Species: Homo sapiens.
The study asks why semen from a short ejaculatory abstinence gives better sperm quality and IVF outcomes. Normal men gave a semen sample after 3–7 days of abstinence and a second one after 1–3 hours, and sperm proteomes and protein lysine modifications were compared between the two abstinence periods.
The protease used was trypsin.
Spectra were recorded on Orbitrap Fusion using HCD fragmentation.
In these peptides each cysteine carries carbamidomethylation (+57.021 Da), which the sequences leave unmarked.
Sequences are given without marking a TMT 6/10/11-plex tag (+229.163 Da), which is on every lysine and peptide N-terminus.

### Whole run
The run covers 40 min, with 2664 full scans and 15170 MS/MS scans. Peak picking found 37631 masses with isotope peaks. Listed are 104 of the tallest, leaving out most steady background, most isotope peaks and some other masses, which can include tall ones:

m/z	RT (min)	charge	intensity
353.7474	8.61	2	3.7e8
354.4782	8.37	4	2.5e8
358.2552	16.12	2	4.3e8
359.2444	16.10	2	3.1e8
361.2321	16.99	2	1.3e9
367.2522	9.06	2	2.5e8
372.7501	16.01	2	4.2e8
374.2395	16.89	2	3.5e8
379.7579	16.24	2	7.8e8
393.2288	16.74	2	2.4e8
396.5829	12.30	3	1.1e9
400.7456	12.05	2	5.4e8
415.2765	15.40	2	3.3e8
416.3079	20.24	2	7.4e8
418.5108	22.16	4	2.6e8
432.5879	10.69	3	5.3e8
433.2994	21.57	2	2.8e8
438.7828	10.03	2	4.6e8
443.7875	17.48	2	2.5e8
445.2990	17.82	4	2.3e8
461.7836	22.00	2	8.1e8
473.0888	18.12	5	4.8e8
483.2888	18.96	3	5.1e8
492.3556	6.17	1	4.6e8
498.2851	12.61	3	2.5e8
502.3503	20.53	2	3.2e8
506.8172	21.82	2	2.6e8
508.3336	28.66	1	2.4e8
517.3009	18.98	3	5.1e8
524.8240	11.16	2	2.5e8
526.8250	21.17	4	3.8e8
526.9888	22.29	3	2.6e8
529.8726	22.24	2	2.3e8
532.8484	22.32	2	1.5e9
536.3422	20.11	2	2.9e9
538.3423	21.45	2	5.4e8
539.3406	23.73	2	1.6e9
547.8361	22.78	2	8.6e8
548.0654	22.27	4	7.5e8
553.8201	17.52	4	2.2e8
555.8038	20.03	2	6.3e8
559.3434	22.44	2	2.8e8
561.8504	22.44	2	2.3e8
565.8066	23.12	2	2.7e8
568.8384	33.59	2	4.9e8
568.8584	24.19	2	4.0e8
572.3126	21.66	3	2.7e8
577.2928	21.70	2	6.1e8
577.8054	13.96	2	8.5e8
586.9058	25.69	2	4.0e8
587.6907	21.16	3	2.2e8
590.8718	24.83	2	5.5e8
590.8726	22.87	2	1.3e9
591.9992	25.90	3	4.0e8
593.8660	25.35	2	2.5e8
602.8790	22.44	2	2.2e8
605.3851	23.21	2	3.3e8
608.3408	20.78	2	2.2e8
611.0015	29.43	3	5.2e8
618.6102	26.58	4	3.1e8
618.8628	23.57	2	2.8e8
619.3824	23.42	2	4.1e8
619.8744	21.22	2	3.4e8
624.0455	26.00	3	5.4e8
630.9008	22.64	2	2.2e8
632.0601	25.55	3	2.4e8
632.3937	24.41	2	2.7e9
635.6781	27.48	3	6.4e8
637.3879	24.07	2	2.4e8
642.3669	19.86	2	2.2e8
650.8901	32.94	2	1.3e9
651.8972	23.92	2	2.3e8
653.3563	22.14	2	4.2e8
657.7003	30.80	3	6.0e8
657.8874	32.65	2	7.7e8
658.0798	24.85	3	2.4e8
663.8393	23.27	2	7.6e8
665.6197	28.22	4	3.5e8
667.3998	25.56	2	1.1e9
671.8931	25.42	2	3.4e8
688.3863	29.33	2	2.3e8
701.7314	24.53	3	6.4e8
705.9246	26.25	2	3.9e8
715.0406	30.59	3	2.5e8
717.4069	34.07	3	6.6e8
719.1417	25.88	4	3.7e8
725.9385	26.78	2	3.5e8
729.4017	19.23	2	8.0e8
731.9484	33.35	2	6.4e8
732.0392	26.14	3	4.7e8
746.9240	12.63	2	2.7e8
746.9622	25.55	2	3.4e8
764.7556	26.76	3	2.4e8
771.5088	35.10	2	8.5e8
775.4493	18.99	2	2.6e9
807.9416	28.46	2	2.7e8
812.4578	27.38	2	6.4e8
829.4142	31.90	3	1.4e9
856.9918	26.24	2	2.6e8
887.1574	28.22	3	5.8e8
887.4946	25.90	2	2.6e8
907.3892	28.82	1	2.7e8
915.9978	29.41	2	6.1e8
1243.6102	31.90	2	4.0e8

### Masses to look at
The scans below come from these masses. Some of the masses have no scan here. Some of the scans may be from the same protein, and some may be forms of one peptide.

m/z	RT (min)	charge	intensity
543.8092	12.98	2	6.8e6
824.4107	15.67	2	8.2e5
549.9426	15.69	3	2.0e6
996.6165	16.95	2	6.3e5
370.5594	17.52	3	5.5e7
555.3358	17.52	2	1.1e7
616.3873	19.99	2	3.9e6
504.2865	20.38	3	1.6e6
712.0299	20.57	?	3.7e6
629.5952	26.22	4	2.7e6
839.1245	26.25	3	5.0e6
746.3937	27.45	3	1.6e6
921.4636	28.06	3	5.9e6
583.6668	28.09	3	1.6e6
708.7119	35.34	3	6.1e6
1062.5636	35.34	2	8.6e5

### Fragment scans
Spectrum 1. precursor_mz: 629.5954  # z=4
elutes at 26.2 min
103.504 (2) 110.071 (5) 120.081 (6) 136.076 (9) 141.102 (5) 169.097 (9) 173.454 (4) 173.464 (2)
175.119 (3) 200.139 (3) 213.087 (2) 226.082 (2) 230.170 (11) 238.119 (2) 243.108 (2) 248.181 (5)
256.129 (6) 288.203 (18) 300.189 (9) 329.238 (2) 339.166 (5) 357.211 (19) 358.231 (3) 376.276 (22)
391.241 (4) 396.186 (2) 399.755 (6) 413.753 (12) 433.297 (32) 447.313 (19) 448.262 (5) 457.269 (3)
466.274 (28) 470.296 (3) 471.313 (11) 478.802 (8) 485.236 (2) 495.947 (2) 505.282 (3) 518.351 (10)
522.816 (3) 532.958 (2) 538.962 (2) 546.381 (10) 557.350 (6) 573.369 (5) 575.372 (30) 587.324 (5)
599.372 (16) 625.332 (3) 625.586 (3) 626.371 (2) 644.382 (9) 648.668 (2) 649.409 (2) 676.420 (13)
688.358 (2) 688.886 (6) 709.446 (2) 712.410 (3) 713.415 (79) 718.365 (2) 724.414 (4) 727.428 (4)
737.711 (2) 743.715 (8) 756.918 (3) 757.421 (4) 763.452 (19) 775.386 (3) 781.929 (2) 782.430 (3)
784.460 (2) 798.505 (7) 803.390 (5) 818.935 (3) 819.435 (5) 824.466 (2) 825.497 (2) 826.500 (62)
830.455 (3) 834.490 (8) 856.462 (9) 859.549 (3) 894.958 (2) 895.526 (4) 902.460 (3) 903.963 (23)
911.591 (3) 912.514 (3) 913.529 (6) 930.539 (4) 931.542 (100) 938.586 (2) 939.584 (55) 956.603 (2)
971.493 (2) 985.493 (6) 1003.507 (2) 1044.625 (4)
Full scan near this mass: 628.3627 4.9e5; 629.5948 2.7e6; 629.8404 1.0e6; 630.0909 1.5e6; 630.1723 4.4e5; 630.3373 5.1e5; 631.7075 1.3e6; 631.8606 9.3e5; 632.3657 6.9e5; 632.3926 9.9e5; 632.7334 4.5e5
Candidates:
#1 VVESPDFSKDEDYLGK (confidence 0.99)
Marked peaks: 376.276 -> y1 | 433.297 -> y2 | 546.381 -> y3 | 709.446 -> y4 | 824.466 -> y5 | 756.918 -> y9^2 | 830.455 -> y10^2 | 329.238 -> b1 | 557.350 -> b3 | 644.382 -> b4 | 856.462 -> b6 | 724.414 -> b9^2 | 781.929 -> b10^2 | 903.963 -> b12^2 | 985.493 -> b13^2 | 971.493 -> y13-17^2 | 626.371 -> b4-18 | 894.958 -> b12-18^2 | 625.332 -> prec-17^4 | 120.081 -> immonium F | 136.076 -> immonium Y | 230.170 -> tag ion | 625.586 -> prec-17^4 iso1 | 757.421 -> y9^2 iso1 | 782.430 -> b10^2 iso1

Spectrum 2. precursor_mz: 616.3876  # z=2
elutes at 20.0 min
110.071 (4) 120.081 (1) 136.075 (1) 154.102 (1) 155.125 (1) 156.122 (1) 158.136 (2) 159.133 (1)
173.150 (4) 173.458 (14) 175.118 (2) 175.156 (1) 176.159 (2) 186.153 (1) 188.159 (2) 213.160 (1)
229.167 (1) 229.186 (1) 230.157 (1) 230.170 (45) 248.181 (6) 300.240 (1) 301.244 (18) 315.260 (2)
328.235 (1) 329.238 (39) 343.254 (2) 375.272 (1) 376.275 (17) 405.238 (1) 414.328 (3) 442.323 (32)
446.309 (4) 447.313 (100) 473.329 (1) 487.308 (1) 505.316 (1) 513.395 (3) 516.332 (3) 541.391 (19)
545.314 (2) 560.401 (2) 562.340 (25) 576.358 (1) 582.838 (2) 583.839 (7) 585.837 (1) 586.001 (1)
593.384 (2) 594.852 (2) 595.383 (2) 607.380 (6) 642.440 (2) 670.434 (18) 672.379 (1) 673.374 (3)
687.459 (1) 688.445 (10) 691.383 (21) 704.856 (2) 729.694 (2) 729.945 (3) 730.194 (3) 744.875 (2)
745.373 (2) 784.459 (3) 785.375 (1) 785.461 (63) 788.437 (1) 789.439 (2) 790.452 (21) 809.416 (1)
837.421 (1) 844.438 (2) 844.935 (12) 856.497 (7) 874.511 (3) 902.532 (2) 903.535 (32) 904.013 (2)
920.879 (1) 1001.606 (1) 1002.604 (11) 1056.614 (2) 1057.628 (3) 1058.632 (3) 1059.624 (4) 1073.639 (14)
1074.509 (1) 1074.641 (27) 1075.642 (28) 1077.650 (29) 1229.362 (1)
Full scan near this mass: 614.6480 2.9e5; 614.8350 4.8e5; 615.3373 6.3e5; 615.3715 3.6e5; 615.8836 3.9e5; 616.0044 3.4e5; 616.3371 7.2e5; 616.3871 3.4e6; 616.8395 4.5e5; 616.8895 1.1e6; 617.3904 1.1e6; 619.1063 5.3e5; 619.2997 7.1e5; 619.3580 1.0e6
Candidates:
#1 VIVEDAK (confidence 0.99)
Marked peaks: 376.275 -> y1 | 447.313 -> y2 | 562.340 -> y3 | 691.383 -> y4 | 790.452 -> y5 | 903.535 -> y6 | 329.238 -> b1 | 442.323 -> b2 | 541.391 -> b3 | 670.434 -> b4 | 785.461 -> b5 | 856.497 -> b6 | 545.314 -> y3-17 | 673.374 -> y4-18 | 301.244 -> a1 | 414.328 -> a2 | 513.395 -> a3 | 642.440 -> a4 | 607.380 -> prec-18^2 | 213.160 -> internal IV | 230.170 -> tag ion

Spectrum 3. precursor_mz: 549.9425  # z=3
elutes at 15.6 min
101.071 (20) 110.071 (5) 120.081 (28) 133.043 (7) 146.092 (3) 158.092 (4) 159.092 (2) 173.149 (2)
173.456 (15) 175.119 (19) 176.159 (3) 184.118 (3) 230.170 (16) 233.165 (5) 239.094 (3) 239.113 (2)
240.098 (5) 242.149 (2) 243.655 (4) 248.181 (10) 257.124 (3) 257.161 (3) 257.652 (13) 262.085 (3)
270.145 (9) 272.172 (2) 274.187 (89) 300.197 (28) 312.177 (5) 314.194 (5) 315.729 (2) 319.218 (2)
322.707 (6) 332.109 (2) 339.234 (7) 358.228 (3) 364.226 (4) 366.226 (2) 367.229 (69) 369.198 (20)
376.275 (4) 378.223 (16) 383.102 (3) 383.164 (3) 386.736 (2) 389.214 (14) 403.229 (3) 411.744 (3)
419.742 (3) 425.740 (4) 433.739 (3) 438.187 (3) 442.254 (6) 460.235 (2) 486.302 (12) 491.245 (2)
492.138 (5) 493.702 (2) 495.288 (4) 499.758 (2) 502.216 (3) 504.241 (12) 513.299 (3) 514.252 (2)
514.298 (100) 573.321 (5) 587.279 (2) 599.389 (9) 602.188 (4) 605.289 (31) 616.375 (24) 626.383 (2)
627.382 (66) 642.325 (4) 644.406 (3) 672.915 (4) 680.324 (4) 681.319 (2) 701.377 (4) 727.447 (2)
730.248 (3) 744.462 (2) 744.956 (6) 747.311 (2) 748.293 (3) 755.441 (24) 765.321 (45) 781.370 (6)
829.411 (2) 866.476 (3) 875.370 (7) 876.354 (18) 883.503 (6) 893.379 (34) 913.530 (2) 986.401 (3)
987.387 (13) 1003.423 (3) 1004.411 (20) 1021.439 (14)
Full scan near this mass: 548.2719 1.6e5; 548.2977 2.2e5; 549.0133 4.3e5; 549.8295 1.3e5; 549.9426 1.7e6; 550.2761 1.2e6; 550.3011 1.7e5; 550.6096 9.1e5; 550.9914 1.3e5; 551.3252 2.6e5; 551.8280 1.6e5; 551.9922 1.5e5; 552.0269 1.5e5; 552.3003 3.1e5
Candidates:
#1 HFIQQCTDDVR (confidence 0.99)
Marked peaks: 175.119 -> y1 | 274.187 -> y2 | 389.214 -> y3 | 504.241 -> y4 | 605.289 -> y5 | 765.321 -> y6 | 383.164 -> y6^2 | 893.379 -> y7 | 1021.439 -> y8 | 367.229 -> b1 | 184.118 -> b1^2 | 514.298 -> b2 | 257.652 -> b2^2 | 627.382 -> b3 | 314.194 -> b3^2 | 755.441 -> b4 | 378.223 -> b4^2 | 883.503 -> b5 | 442.254 -> b5^2 | 158.092 -> y1-17 | 257.161 -> y2-17 | 587.279 -> y5-18 | 747.311 -> y6-18 | 748.293 -> y6-17 | 875.370 -> y7-18 | 876.354 -> y7-17 | 438.187 -> y7-18^2 | 1003.423 -> y8-18 | 1004.411 -> y8-17 | 502.216 -> y8-18^2 | 866.476 -> b5-17 | 433.739 -> b5-17^2 | 339.234 -> a1 | 486.302 -> a2 | 599.389 -> a3 | 727.447 -> a4 | 242.149 -> internal IQ | 257.124 -> internal QQ | 262.085 -> internal CT | 332.109 -> internal TDD | 492.138 -> internal CTDD | 101.071 -> immonium Q | 110.071 -> immonium H | 120.081 -> immonium F | 133.043 -> immonium C(cam) | 230.170 -> tag ion

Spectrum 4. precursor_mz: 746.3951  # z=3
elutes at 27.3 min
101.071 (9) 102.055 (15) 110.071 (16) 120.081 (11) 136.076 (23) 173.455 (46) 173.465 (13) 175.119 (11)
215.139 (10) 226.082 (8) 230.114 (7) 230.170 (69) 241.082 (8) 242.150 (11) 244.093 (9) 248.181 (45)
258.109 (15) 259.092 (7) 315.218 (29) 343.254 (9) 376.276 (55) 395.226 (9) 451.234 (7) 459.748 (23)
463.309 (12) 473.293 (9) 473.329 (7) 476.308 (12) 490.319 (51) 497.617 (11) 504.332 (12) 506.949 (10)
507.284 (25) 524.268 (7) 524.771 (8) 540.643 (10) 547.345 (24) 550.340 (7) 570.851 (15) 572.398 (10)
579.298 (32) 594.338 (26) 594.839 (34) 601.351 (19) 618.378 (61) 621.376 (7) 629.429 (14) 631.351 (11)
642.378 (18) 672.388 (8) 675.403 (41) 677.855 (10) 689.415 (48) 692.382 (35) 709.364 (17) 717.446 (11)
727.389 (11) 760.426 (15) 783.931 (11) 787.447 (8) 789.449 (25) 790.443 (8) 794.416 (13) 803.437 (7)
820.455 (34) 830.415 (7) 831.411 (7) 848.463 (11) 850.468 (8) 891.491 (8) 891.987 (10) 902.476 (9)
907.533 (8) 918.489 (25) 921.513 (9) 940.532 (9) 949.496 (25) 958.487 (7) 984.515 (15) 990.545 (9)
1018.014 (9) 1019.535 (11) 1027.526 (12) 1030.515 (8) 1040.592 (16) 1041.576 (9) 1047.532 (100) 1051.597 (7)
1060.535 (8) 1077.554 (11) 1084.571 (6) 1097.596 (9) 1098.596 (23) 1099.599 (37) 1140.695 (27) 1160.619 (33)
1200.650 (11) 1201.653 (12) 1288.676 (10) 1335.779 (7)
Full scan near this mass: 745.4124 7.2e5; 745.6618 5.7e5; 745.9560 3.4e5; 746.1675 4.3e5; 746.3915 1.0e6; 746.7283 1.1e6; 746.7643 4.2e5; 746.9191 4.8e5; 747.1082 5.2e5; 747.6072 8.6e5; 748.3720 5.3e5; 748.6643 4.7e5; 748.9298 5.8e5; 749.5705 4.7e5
Candidates:
#1 VFAQNEEIQEMAQNK (confidence 0.99)
Marked peaks: 376.276 -> y1 | 490.319 -> y2 | 618.378 -> y3 | 689.415 -> y4 | 820.455 -> y5 | 949.496 -> y6 | 1077.554 -> y7 | 476.308 -> b2 | 547.345 -> b3 | 675.403 -> b4 | 789.449 -> b5 | 918.489 -> b6 | 1047.532 -> b7 | 1160.619 -> b8 | 1288.676 -> b9 | 473.293 -> y2-17 | 601.351 -> y3-17 | 672.388 -> y4-17 | 1060.535 -> y7-17 | 1030.515 -> b7-17 | 1019.535 -> a7 | 101.071 -> immonium Q | 102.055 -> immonium E | 120.081 -> immonium F | 230.170 -> tag ion

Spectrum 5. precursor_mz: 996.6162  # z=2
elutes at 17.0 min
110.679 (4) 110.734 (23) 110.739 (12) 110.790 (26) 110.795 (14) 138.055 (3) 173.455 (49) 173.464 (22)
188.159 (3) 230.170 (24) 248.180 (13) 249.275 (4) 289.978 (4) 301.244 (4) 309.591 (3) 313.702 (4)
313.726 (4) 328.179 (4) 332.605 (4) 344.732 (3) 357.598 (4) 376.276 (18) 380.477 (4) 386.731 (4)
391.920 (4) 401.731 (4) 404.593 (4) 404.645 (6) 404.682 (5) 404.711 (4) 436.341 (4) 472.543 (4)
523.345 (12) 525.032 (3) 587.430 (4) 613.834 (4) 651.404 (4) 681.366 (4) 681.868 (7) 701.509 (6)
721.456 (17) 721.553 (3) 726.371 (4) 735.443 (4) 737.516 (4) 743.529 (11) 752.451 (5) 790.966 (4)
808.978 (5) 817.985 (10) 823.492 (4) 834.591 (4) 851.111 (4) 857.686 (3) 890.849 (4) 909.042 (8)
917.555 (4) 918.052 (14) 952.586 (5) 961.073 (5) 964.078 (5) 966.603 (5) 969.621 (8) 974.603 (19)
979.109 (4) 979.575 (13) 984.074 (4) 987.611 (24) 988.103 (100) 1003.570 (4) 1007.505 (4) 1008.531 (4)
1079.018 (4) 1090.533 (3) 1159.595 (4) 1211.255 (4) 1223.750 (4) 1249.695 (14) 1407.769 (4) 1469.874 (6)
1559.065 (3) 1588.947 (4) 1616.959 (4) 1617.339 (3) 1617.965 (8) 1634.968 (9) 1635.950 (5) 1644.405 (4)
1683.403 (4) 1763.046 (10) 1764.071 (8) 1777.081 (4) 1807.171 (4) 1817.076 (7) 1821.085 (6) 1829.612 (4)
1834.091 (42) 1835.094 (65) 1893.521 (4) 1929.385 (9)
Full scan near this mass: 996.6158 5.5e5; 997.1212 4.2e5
Candidates:
#1 KRPETVATQFK (confidence 0.99)
Marked peaks: 376.276 -> y1 | 523.345 -> y2 | 651.404 -> y3 | 752.451 -> y4 | 823.492 -> y5 | 1249.695 -> y9 | 587.430 -> b1 | 743.529 -> b2 | 969.621 -> b4 | 1469.874 -> b9 | 735.443 -> b9^2 | 1616.959 -> b10 | 808.978 -> b10^2 | 952.586 -> b4-17 | 1223.750 -> b7-17 | 987.611 -> prec-18^2 | 988.103 -> prec-17^2 | 230.170 -> tag ion

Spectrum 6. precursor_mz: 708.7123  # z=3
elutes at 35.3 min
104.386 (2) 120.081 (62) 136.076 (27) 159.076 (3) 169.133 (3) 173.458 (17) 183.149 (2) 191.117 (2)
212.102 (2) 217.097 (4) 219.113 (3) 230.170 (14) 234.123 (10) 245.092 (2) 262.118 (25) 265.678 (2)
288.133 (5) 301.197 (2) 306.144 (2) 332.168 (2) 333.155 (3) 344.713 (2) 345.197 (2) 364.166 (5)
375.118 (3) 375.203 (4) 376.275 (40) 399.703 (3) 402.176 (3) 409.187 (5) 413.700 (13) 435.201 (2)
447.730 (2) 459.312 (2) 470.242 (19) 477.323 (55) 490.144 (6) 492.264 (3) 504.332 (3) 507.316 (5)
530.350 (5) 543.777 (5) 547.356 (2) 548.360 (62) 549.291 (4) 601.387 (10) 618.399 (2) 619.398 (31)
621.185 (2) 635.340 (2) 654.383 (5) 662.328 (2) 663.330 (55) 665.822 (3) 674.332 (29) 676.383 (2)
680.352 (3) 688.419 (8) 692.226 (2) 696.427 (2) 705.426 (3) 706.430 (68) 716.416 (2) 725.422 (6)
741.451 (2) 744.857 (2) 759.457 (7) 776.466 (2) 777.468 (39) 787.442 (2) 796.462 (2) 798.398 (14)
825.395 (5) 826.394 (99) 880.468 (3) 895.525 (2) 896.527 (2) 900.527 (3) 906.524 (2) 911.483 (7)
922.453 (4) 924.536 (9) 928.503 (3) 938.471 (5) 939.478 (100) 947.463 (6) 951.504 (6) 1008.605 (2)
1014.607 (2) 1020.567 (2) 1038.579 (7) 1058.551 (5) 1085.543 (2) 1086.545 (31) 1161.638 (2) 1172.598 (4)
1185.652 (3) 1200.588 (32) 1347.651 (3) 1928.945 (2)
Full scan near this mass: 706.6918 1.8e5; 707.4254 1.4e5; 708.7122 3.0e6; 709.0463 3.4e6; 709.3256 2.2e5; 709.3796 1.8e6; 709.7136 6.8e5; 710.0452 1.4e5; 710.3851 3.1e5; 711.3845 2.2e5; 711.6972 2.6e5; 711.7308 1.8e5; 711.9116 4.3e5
Candidates:
#1 DFGNYLFNFASAATK (confidence 0.99)
Marked peaks: 376.275 -> y1 | 477.323 -> y2 | 548.360 -> y3 | 619.398 -> y4 | 706.430 -> y5 | 777.468 -> y6 | 924.536 -> y7 | 1038.579 -> y8 | 1185.652 -> y9 | 345.197 -> b1 | 492.264 -> b2 | 549.291 -> b3 | 663.330 -> b4 | 826.394 -> b5 | 939.478 -> b6 | 1086.545 -> b7 | 1200.588 -> b8 | 1347.651 -> b9 | 459.312 -> y2-18 | 530.350 -> y3-18 | 265.678 -> y3-18^2 | 601.387 -> y4-18 | 301.197 -> y4-18^2 | 688.419 -> y5-18 | 344.713 -> y5-18^2 | 759.457 -> y6-18 | 906.524 -> y7-18 | 1020.567 -> y8-18 | 922.453 -> b6-17 | 635.340 -> a4 | 798.398 -> a5 | 911.483 -> a6 | 1058.551 -> a7 | 1172.598 -> a8 | 159.076 -> internal AS | 191.117 -> internal FA-28 | 219.113 -> internal FA | 234.123 -> internal FN-28 | 262.118 -> internal FN | 288.133 -> internal FAS-18 | 306.144 -> internal FAS | 333.155 -> internal NFA | 375.203 -> internal LFN | 409.187 -> internal FNF | 120.081 -> immonium F | 136.076 -> immonium Y | 230.170 -> tag ion

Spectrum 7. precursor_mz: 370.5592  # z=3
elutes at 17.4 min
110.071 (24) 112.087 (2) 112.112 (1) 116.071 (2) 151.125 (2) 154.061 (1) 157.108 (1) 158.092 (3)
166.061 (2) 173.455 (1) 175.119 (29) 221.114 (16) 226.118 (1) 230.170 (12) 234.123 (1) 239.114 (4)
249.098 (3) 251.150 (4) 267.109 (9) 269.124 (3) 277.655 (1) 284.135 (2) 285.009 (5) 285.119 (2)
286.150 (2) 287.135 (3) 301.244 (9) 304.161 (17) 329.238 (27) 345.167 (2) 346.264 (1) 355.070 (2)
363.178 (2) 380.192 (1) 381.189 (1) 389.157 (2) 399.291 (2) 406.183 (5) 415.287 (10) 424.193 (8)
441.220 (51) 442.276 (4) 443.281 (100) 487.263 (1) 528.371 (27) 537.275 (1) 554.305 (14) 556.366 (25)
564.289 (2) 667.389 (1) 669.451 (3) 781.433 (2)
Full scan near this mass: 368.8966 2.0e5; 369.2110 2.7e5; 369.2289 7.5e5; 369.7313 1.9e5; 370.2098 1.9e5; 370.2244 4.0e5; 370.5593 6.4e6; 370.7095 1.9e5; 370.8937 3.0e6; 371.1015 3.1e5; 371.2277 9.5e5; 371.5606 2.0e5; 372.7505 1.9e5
Candidates:
#1 VNLLHER (confidence 0.99)
Marked peaks: 175.119 -> y1 | 304.161 -> y2 | 441.220 -> y3 | 221.114 -> y3^2 | 554.305 -> y4 | 277.655 -> y4^2 | 667.389 -> y5 | 781.433 -> y6 | 329.238 -> b1 | 443.281 -> b2 | 556.366 -> b3 | 669.451 -> b4 | 157.108 -> y1-18 | 158.092 -> y1-17 | 286.150 -> y2-18 | 287.135 -> y2-17 | 424.193 -> y3-17 | 537.275 -> y4-17 | 301.244 -> a1 | 415.287 -> a2 | 528.371 -> a3 | 239.114 -> internal HE-28 | 249.098 -> internal HE-18 | 251.150 -> internal LH | 267.109 -> internal HE | 380.192 -> internal LHE | 110.071 -> immonium H | 112.087 -> immonium R-17 | 230.170 -> tag ion

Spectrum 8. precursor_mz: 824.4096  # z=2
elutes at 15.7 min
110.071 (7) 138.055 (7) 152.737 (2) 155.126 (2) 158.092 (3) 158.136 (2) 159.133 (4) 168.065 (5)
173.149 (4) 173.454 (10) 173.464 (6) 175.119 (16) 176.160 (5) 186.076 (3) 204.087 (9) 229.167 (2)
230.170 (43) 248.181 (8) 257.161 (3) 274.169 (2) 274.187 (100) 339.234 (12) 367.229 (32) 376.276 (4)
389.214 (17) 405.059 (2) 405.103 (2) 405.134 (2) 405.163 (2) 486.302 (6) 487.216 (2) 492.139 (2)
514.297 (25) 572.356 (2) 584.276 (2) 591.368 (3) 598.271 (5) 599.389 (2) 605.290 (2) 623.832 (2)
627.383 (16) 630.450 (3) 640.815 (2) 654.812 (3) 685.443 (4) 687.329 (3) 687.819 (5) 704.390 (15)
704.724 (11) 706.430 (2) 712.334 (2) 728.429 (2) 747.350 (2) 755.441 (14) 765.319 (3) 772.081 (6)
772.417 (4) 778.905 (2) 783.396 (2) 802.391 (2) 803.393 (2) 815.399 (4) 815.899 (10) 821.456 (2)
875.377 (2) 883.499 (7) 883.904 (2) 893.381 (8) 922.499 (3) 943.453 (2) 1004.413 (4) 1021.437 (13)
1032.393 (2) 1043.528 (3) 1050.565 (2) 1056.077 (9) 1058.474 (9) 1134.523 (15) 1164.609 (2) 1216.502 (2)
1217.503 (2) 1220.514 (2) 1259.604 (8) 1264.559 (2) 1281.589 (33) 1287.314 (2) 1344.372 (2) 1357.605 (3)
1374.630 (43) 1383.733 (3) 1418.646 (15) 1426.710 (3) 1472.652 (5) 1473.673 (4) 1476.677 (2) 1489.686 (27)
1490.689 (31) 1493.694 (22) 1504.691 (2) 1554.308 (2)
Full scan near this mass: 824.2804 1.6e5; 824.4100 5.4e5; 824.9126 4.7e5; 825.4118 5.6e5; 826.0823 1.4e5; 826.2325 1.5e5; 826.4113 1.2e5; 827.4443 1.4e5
The same neutral mass as scan 3, at another charge and at about the same time. Shared peaks include that scan's b5, y1, y2, y3, y5, y6, y7 and y8.
Candidates:
#1 HFIQQCTDDVR (confidence 0.99)
Marked peaks: 175.119 -> y1 | 274.187 -> y2 | 389.214 -> y3 | 605.290 -> y5 | 765.319 -> y6 | 893.381 -> y7 | 1021.437 -> y8 | 1134.523 -> y9 | 1281.589 -> y10 | 367.229 -> b1 | 514.297 -> b2 | 627.383 -> b3 | 755.441 -> b4 | 883.499 -> b5 | 1043.528 -> b6 | 1259.604 -> b8 | 1374.630 -> b9 | 687.819 -> b9^2 | 158.092 -> y1-17 | 257.161 -> y2-17 | 487.216 -> y4-17 | 1004.413 -> y8-17 | 1264.559 -> y10-17 | 1357.605 -> b9-17 | 339.234 -> a1 | 486.302 -> a2 | 599.389 -> a3 | 815.399 -> prec-18^2 | 815.899 -> prec-17^2 | 492.139 -> internal CTDD | 110.071 -> immonium H | 230.170 -> tag ion

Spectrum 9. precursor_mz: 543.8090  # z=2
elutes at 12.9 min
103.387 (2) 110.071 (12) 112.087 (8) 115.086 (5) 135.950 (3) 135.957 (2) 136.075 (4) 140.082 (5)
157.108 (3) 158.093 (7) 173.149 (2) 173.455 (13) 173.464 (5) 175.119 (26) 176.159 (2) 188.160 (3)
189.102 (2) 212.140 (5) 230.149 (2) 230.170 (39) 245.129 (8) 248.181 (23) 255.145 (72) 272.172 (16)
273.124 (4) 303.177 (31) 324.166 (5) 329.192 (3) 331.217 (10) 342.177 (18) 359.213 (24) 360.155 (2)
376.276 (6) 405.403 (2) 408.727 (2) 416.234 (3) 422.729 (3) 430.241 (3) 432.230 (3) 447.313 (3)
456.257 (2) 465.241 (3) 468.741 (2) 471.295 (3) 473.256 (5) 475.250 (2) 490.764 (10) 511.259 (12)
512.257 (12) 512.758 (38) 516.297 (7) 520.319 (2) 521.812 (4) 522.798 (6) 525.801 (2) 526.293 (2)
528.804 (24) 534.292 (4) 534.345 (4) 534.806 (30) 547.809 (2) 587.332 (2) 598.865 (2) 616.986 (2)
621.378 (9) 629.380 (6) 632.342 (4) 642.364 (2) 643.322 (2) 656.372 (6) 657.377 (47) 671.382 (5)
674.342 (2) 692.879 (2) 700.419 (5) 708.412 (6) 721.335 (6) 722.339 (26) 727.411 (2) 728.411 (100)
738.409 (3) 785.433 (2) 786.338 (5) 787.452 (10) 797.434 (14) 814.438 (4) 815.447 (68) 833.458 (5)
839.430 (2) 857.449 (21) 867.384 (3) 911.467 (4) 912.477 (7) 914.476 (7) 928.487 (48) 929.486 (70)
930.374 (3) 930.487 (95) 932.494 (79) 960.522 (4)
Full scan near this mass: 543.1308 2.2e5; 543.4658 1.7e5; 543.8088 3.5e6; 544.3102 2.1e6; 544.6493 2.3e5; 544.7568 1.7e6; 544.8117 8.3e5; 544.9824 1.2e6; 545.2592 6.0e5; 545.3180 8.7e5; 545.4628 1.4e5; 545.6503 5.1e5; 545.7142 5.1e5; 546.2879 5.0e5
Candidates:
#1 EGGALASPR (confidence 0.99)
Marked peaks: 175.119 -> y1 | 272.172 -> y2 | 430.241 -> y4 | 671.382 -> y7 | 359.213 -> b1 | 416.234 -> b2 | 473.256 -> b3 | 657.377 -> b5 | 728.411 -> b6 | 815.447 -> b7 | 157.108 -> y1-18 | 158.093 -> y1-17 | 255.145 -> y2-17 | 342.177 -> y3-17 | 797.434 -> b7-18 | 331.217 -> a1 | 629.380 -> a5 | 700.419 -> a6 | 787.452 -> a7 | 534.806 -> prec-18^2 | 112.087 -> immonium R-17 | 230.170 -> tag ion

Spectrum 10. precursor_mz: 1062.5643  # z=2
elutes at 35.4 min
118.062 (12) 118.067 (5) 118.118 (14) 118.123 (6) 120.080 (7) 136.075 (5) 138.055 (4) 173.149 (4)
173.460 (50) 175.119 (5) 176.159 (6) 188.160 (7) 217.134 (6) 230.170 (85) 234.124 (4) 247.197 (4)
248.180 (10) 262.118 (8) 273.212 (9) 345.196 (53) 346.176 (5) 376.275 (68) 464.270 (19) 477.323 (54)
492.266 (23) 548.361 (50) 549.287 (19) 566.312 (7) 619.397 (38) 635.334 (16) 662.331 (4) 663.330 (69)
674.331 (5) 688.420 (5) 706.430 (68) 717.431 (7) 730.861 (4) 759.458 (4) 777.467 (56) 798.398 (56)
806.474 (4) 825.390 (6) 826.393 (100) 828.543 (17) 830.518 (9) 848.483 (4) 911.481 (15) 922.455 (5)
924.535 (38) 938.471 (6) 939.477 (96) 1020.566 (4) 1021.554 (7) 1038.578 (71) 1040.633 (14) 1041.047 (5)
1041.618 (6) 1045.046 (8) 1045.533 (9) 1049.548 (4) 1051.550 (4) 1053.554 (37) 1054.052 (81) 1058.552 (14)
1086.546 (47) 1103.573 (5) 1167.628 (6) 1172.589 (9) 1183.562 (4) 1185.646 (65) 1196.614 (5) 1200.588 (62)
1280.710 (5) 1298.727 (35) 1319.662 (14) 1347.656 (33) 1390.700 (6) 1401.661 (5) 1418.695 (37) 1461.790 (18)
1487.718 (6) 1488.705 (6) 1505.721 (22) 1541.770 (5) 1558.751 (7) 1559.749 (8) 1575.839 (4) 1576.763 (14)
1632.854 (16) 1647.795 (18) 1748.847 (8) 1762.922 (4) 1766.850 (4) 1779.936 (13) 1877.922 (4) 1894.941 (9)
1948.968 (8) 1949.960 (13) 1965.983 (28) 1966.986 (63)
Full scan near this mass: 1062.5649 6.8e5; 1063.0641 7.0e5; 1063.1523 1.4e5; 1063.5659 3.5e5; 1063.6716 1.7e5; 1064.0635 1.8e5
Same neutral mass as scan 6, in a different charge state and at about the same time. The peaks in common include scan 6's y2, y3, y4, y5, y6, y7, y8 and y9.
Candidates:
#1 DFGNYLFNFASAATK (confidence 0.99)
Marked peaks: 376.275 -> y1 | 477.323 -> y2 | 548.361 -> y3 | 619.397 -> y4 | 706.430 -> y5 | 777.467 -> y6 | 924.535 -> y7 | 1038.578 -> y8 | 1185.646 -> y9 | 1298.727 -> y10 | 1461.790 -> y11 | 1575.839 -> y12 | 1632.854 -> y13 | 1779.936 -> y14 | 345.196 -> b1 | 492.266 -> b2 | 549.287 -> b3 | 663.330 -> b4 | 826.393 -> b5 | 939.477 -> b6 | 1086.546 -> b7 | 1200.588 -> b8 | 1347.656 -> b9 | 1418.695 -> b10 | 1505.721 -> b11 | 1576.763 -> b12 | 1647.795 -> b13 | 1748.847 -> b14 | 688.420 -> y5-18 | 759.458 -> y6-18 | 1020.566 -> y8-18 | 1021.554 -> y8-17 | 1167.628 -> y9-18 | 1280.710 -> y10-18 | 922.455 -> b6-17 | 1183.562 -> b8-17 | 1401.661 -> b10-17 | 1487.718 -> b11-18 | 1488.705 -> b11-17 | 1558.751 -> b12-18 | 1559.749 -> b12-17 | 464.270 -> a2 | 635.334 -> a4 | 798.398 -> a5 | 911.481 -> a6 | 1058.552 -> a7 | 1172.589 -> a8 | 1319.662 -> a9 | 1390.700 -> a10 | 1053.554 -> prec-18^2 | 1054.052 -> prec-17^2 | 234.124 -> internal FN-28 | 262.118 -> internal FN | 120.080 -> immonium F | 136.075 -> immonium Y | 230.170 -> tag ion

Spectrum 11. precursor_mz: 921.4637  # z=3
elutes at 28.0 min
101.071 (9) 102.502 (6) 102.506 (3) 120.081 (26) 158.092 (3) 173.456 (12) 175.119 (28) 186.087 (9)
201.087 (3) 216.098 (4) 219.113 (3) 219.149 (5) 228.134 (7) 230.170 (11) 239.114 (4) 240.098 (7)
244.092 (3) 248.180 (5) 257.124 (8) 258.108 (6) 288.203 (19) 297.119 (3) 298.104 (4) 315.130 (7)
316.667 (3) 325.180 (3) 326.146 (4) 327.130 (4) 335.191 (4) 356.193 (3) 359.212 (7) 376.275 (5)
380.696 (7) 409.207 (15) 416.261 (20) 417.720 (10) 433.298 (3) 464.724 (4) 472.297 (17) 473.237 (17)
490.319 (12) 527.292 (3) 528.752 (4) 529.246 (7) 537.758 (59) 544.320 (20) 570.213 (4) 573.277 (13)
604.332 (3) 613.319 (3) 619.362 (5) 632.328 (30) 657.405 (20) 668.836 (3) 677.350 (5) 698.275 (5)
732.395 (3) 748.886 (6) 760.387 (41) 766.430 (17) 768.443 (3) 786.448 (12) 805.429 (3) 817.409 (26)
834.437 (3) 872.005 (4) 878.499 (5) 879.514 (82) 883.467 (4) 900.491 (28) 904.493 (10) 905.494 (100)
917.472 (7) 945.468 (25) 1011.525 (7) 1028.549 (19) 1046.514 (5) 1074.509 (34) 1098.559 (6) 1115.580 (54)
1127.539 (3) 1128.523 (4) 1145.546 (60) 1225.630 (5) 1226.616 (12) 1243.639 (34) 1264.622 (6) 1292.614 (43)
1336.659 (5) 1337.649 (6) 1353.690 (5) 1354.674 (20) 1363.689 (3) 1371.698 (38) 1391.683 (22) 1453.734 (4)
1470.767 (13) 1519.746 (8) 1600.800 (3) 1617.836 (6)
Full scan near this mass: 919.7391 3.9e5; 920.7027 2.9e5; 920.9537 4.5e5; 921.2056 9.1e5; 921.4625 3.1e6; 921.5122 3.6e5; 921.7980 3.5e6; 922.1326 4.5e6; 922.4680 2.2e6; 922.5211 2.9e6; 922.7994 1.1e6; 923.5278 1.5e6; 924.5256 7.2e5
Candidates:
#1 ELCQGQEAFVQQSQNELQQIR (confidence 0.99)
Marked peaks: 175.119 -> y1 | 288.203 -> y2 | 416.261 -> y3 | 544.320 -> y4 | 657.405 -> y5 | 786.448 -> y6 | 900.491 -> y7 | 1028.549 -> y8 | 1115.580 -> y9 | 1243.639 -> y10 | 1371.698 -> y11 | 1470.767 -> y12 | 1617.836 -> y13 | 359.212 -> b1 | 472.297 -> b2 | 632.328 -> b3 | 760.387 -> b4 | 817.409 -> b5 | 945.468 -> b6 | 1074.509 -> b7 | 1145.546 -> b8 | 1292.614 -> b9 | 1391.683 -> b10 | 1519.746 -> b11 | 158.092 -> y1-17 | 527.292 -> y4-17 | 768.443 -> y6-18 | 883.467 -> y7-17 | 1011.525 -> y8-17 | 1098.559 -> y9-17 | 1225.630 -> y10-18 | 1226.616 -> y10-17 | 613.319 -> y10-18^2 | 1353.690 -> y11-18 | 1354.674 -> y11-17 | 677.350 -> y11-18^2 | 1453.734 -> y12-17 | 1600.800 -> y13-17 | 1127.539 -> b8-18 | 1128.523 -> b8-17 | 604.332 -> a3 | 732.395 -> a4 | 917.472 -> a6 | 1046.514 -> a7 | 1264.622 -> a9 | 1363.689 -> a10 | 186.087 -> internal QG | 201.087 -> internal EA | 216.098 -> internal QS | 219.113 -> internal AF | 228.134 -> internal VQ | 240.098 -> internal QE-18 | 244.092 -> internal NE | 257.124 -> internal QQ | 258.108 -> internal QE | 297.119 -> internal GQE-18 | 315.130 -> internal GQE | 356.193 -> internal VQQ | 101.071 -> immonium Q | 120.081 -> immonium F | 230.170 -> tag ion

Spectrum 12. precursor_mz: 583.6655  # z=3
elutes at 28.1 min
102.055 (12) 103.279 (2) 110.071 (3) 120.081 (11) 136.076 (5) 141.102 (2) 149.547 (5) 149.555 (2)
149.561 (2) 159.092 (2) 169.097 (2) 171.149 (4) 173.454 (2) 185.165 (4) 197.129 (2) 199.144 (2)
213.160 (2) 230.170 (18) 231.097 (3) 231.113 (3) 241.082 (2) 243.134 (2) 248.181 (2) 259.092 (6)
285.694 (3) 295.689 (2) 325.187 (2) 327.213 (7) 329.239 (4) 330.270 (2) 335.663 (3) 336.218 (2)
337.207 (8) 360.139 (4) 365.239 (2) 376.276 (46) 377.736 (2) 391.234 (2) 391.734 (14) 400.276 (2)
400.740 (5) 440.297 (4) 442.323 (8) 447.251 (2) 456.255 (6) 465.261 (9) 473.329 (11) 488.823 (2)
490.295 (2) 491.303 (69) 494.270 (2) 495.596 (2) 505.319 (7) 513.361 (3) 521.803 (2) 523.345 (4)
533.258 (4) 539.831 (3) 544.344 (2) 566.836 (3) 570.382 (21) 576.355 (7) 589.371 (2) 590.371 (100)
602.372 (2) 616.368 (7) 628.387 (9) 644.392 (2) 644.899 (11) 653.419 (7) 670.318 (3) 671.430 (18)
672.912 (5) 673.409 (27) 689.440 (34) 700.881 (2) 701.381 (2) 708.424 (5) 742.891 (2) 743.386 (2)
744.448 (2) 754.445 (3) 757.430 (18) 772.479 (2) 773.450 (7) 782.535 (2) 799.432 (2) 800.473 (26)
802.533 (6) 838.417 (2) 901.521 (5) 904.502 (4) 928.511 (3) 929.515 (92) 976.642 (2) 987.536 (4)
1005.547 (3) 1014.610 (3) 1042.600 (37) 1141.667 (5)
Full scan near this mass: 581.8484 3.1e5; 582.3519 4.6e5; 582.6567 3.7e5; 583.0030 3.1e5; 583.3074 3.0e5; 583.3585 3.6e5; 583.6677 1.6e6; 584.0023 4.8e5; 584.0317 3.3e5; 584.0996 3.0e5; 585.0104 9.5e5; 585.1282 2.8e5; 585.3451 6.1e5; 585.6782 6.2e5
Candidates:
#1 AVLDEFTAPAEK (confidence 0.99)
Marked peaks: 376.276 -> y1 | 505.319 -> y2 | 576.355 -> y3 | 673.409 -> y4 | 337.207 -> y4^2 | 744.448 -> y5 | 400.276 -> b2 | 513.361 -> b3 | 628.387 -> b4 | 757.430 -> b5 | 904.502 -> b6 | 1005.547 -> b7 | 987.536 -> b7-18 | 102.055 -> immonium E | 120.081 -> immonium F | 230.170 -> tag ion

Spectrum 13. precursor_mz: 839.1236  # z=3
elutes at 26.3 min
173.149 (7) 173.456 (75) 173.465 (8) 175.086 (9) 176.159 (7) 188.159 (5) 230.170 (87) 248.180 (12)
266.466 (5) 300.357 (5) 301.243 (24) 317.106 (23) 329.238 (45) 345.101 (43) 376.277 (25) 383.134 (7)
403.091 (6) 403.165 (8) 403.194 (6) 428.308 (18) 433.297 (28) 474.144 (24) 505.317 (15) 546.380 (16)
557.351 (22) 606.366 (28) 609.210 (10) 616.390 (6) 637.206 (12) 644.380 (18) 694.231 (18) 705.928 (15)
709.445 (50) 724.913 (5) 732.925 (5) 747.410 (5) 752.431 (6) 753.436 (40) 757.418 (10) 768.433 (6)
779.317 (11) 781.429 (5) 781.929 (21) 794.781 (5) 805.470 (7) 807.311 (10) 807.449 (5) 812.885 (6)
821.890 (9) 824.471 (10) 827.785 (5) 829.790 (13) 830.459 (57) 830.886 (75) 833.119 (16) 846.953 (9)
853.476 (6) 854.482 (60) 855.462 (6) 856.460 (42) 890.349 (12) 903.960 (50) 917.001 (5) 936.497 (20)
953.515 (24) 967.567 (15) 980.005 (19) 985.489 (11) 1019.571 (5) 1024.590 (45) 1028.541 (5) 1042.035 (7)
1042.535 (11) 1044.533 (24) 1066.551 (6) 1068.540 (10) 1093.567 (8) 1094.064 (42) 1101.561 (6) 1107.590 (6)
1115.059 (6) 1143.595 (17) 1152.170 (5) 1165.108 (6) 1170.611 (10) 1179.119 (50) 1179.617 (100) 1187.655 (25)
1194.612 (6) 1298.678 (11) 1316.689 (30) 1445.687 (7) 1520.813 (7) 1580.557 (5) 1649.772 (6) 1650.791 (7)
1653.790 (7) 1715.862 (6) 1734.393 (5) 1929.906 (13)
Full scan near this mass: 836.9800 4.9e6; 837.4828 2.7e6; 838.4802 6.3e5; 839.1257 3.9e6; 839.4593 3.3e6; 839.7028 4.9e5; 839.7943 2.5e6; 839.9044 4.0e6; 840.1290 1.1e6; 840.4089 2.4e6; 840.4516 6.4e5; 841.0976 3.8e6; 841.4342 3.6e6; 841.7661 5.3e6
The same neutral mass as scan 1, in a different charge state and at about the same time. Shared peaks include that scan's b12^2, b13^2, y1, y2, y3, y4, y5 and y10^2.
Candidates:
#1 VVESPDFSKDEDYLGK (confidence 0.99)
Marked peaks: 376.277 -> y1 | 433.297 -> y2 | 546.380 -> y3 | 709.445 -> y4 | 824.471 -> y5 | 953.515 -> y6 | 1068.540 -> y7 | 830.459 -> y10^2 | 936.497 -> y12^2 | 980.005 -> y13^2 | 1044.533 -> y14^2 | 1094.064 -> y15^2 | 329.238 -> b1 | 428.308 -> b2 | 557.351 -> b3 | 644.380 -> b4 | 856.460 -> b6 | 781.929 -> b10^2 | 903.960 -> b12^2 | 985.489 -> b13^2 | 1042.035 -> b14^2 | 807.449 -> y5-17 | 301.243 -> a1 | 616.390 -> a4 | 833.119 -> prec-18^3 | 230.170 -> tag ion | 1042.535 -> b14^2 iso1

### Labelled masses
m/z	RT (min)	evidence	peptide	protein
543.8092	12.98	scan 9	EGGALASPR	CCDC188
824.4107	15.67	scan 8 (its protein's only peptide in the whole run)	HFIQQCTDDVR	COTL1 (rests on one peptide)
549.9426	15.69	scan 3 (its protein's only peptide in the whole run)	HFIQQCTDDVR	COTL1 (rests on one peptide)
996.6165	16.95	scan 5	KRPETVATQFK	MYO1C
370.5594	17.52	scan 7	VNLLHER	NIBAN1
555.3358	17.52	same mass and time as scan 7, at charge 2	VNLLHER	NIBAN1
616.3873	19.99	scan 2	VIVEDAK	MYO1C
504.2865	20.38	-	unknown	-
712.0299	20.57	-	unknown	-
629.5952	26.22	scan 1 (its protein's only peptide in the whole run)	VVESPDFSKDEDYLGK	SEC23IP (rests on one peptide)
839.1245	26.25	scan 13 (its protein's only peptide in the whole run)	VVESPDFSKDEDYLGK	SEC23IP (rests on one peptide)
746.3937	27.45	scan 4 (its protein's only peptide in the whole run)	VFAQNEEIQEMAQNK	AGR3 (rests on one peptide)
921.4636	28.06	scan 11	ELCQGQEAFVQQSQNELQQIR	CCDC188
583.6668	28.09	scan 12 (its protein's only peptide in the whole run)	AVLDEFTAPAEK	N4BP1 (rests on one peptide)
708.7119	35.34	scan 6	DFGNYLFNFASAATK	SYAP1
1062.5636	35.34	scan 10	DFGNYLFNFASAATK	SYAP1

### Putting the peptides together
- Scans 2 and 5: 2 peptides of Unconventional myosin-Ic (MYO1C, O00159). These scans cover residues 595-605 and 948-954 of its 1063 residues.
- Scans 9 and 11: 2 peptides of Coiled-coil domain-containing protein 188 (CCDC188, H7C350). These scans cover residues 137-145 and 231-251 of its 402 residues.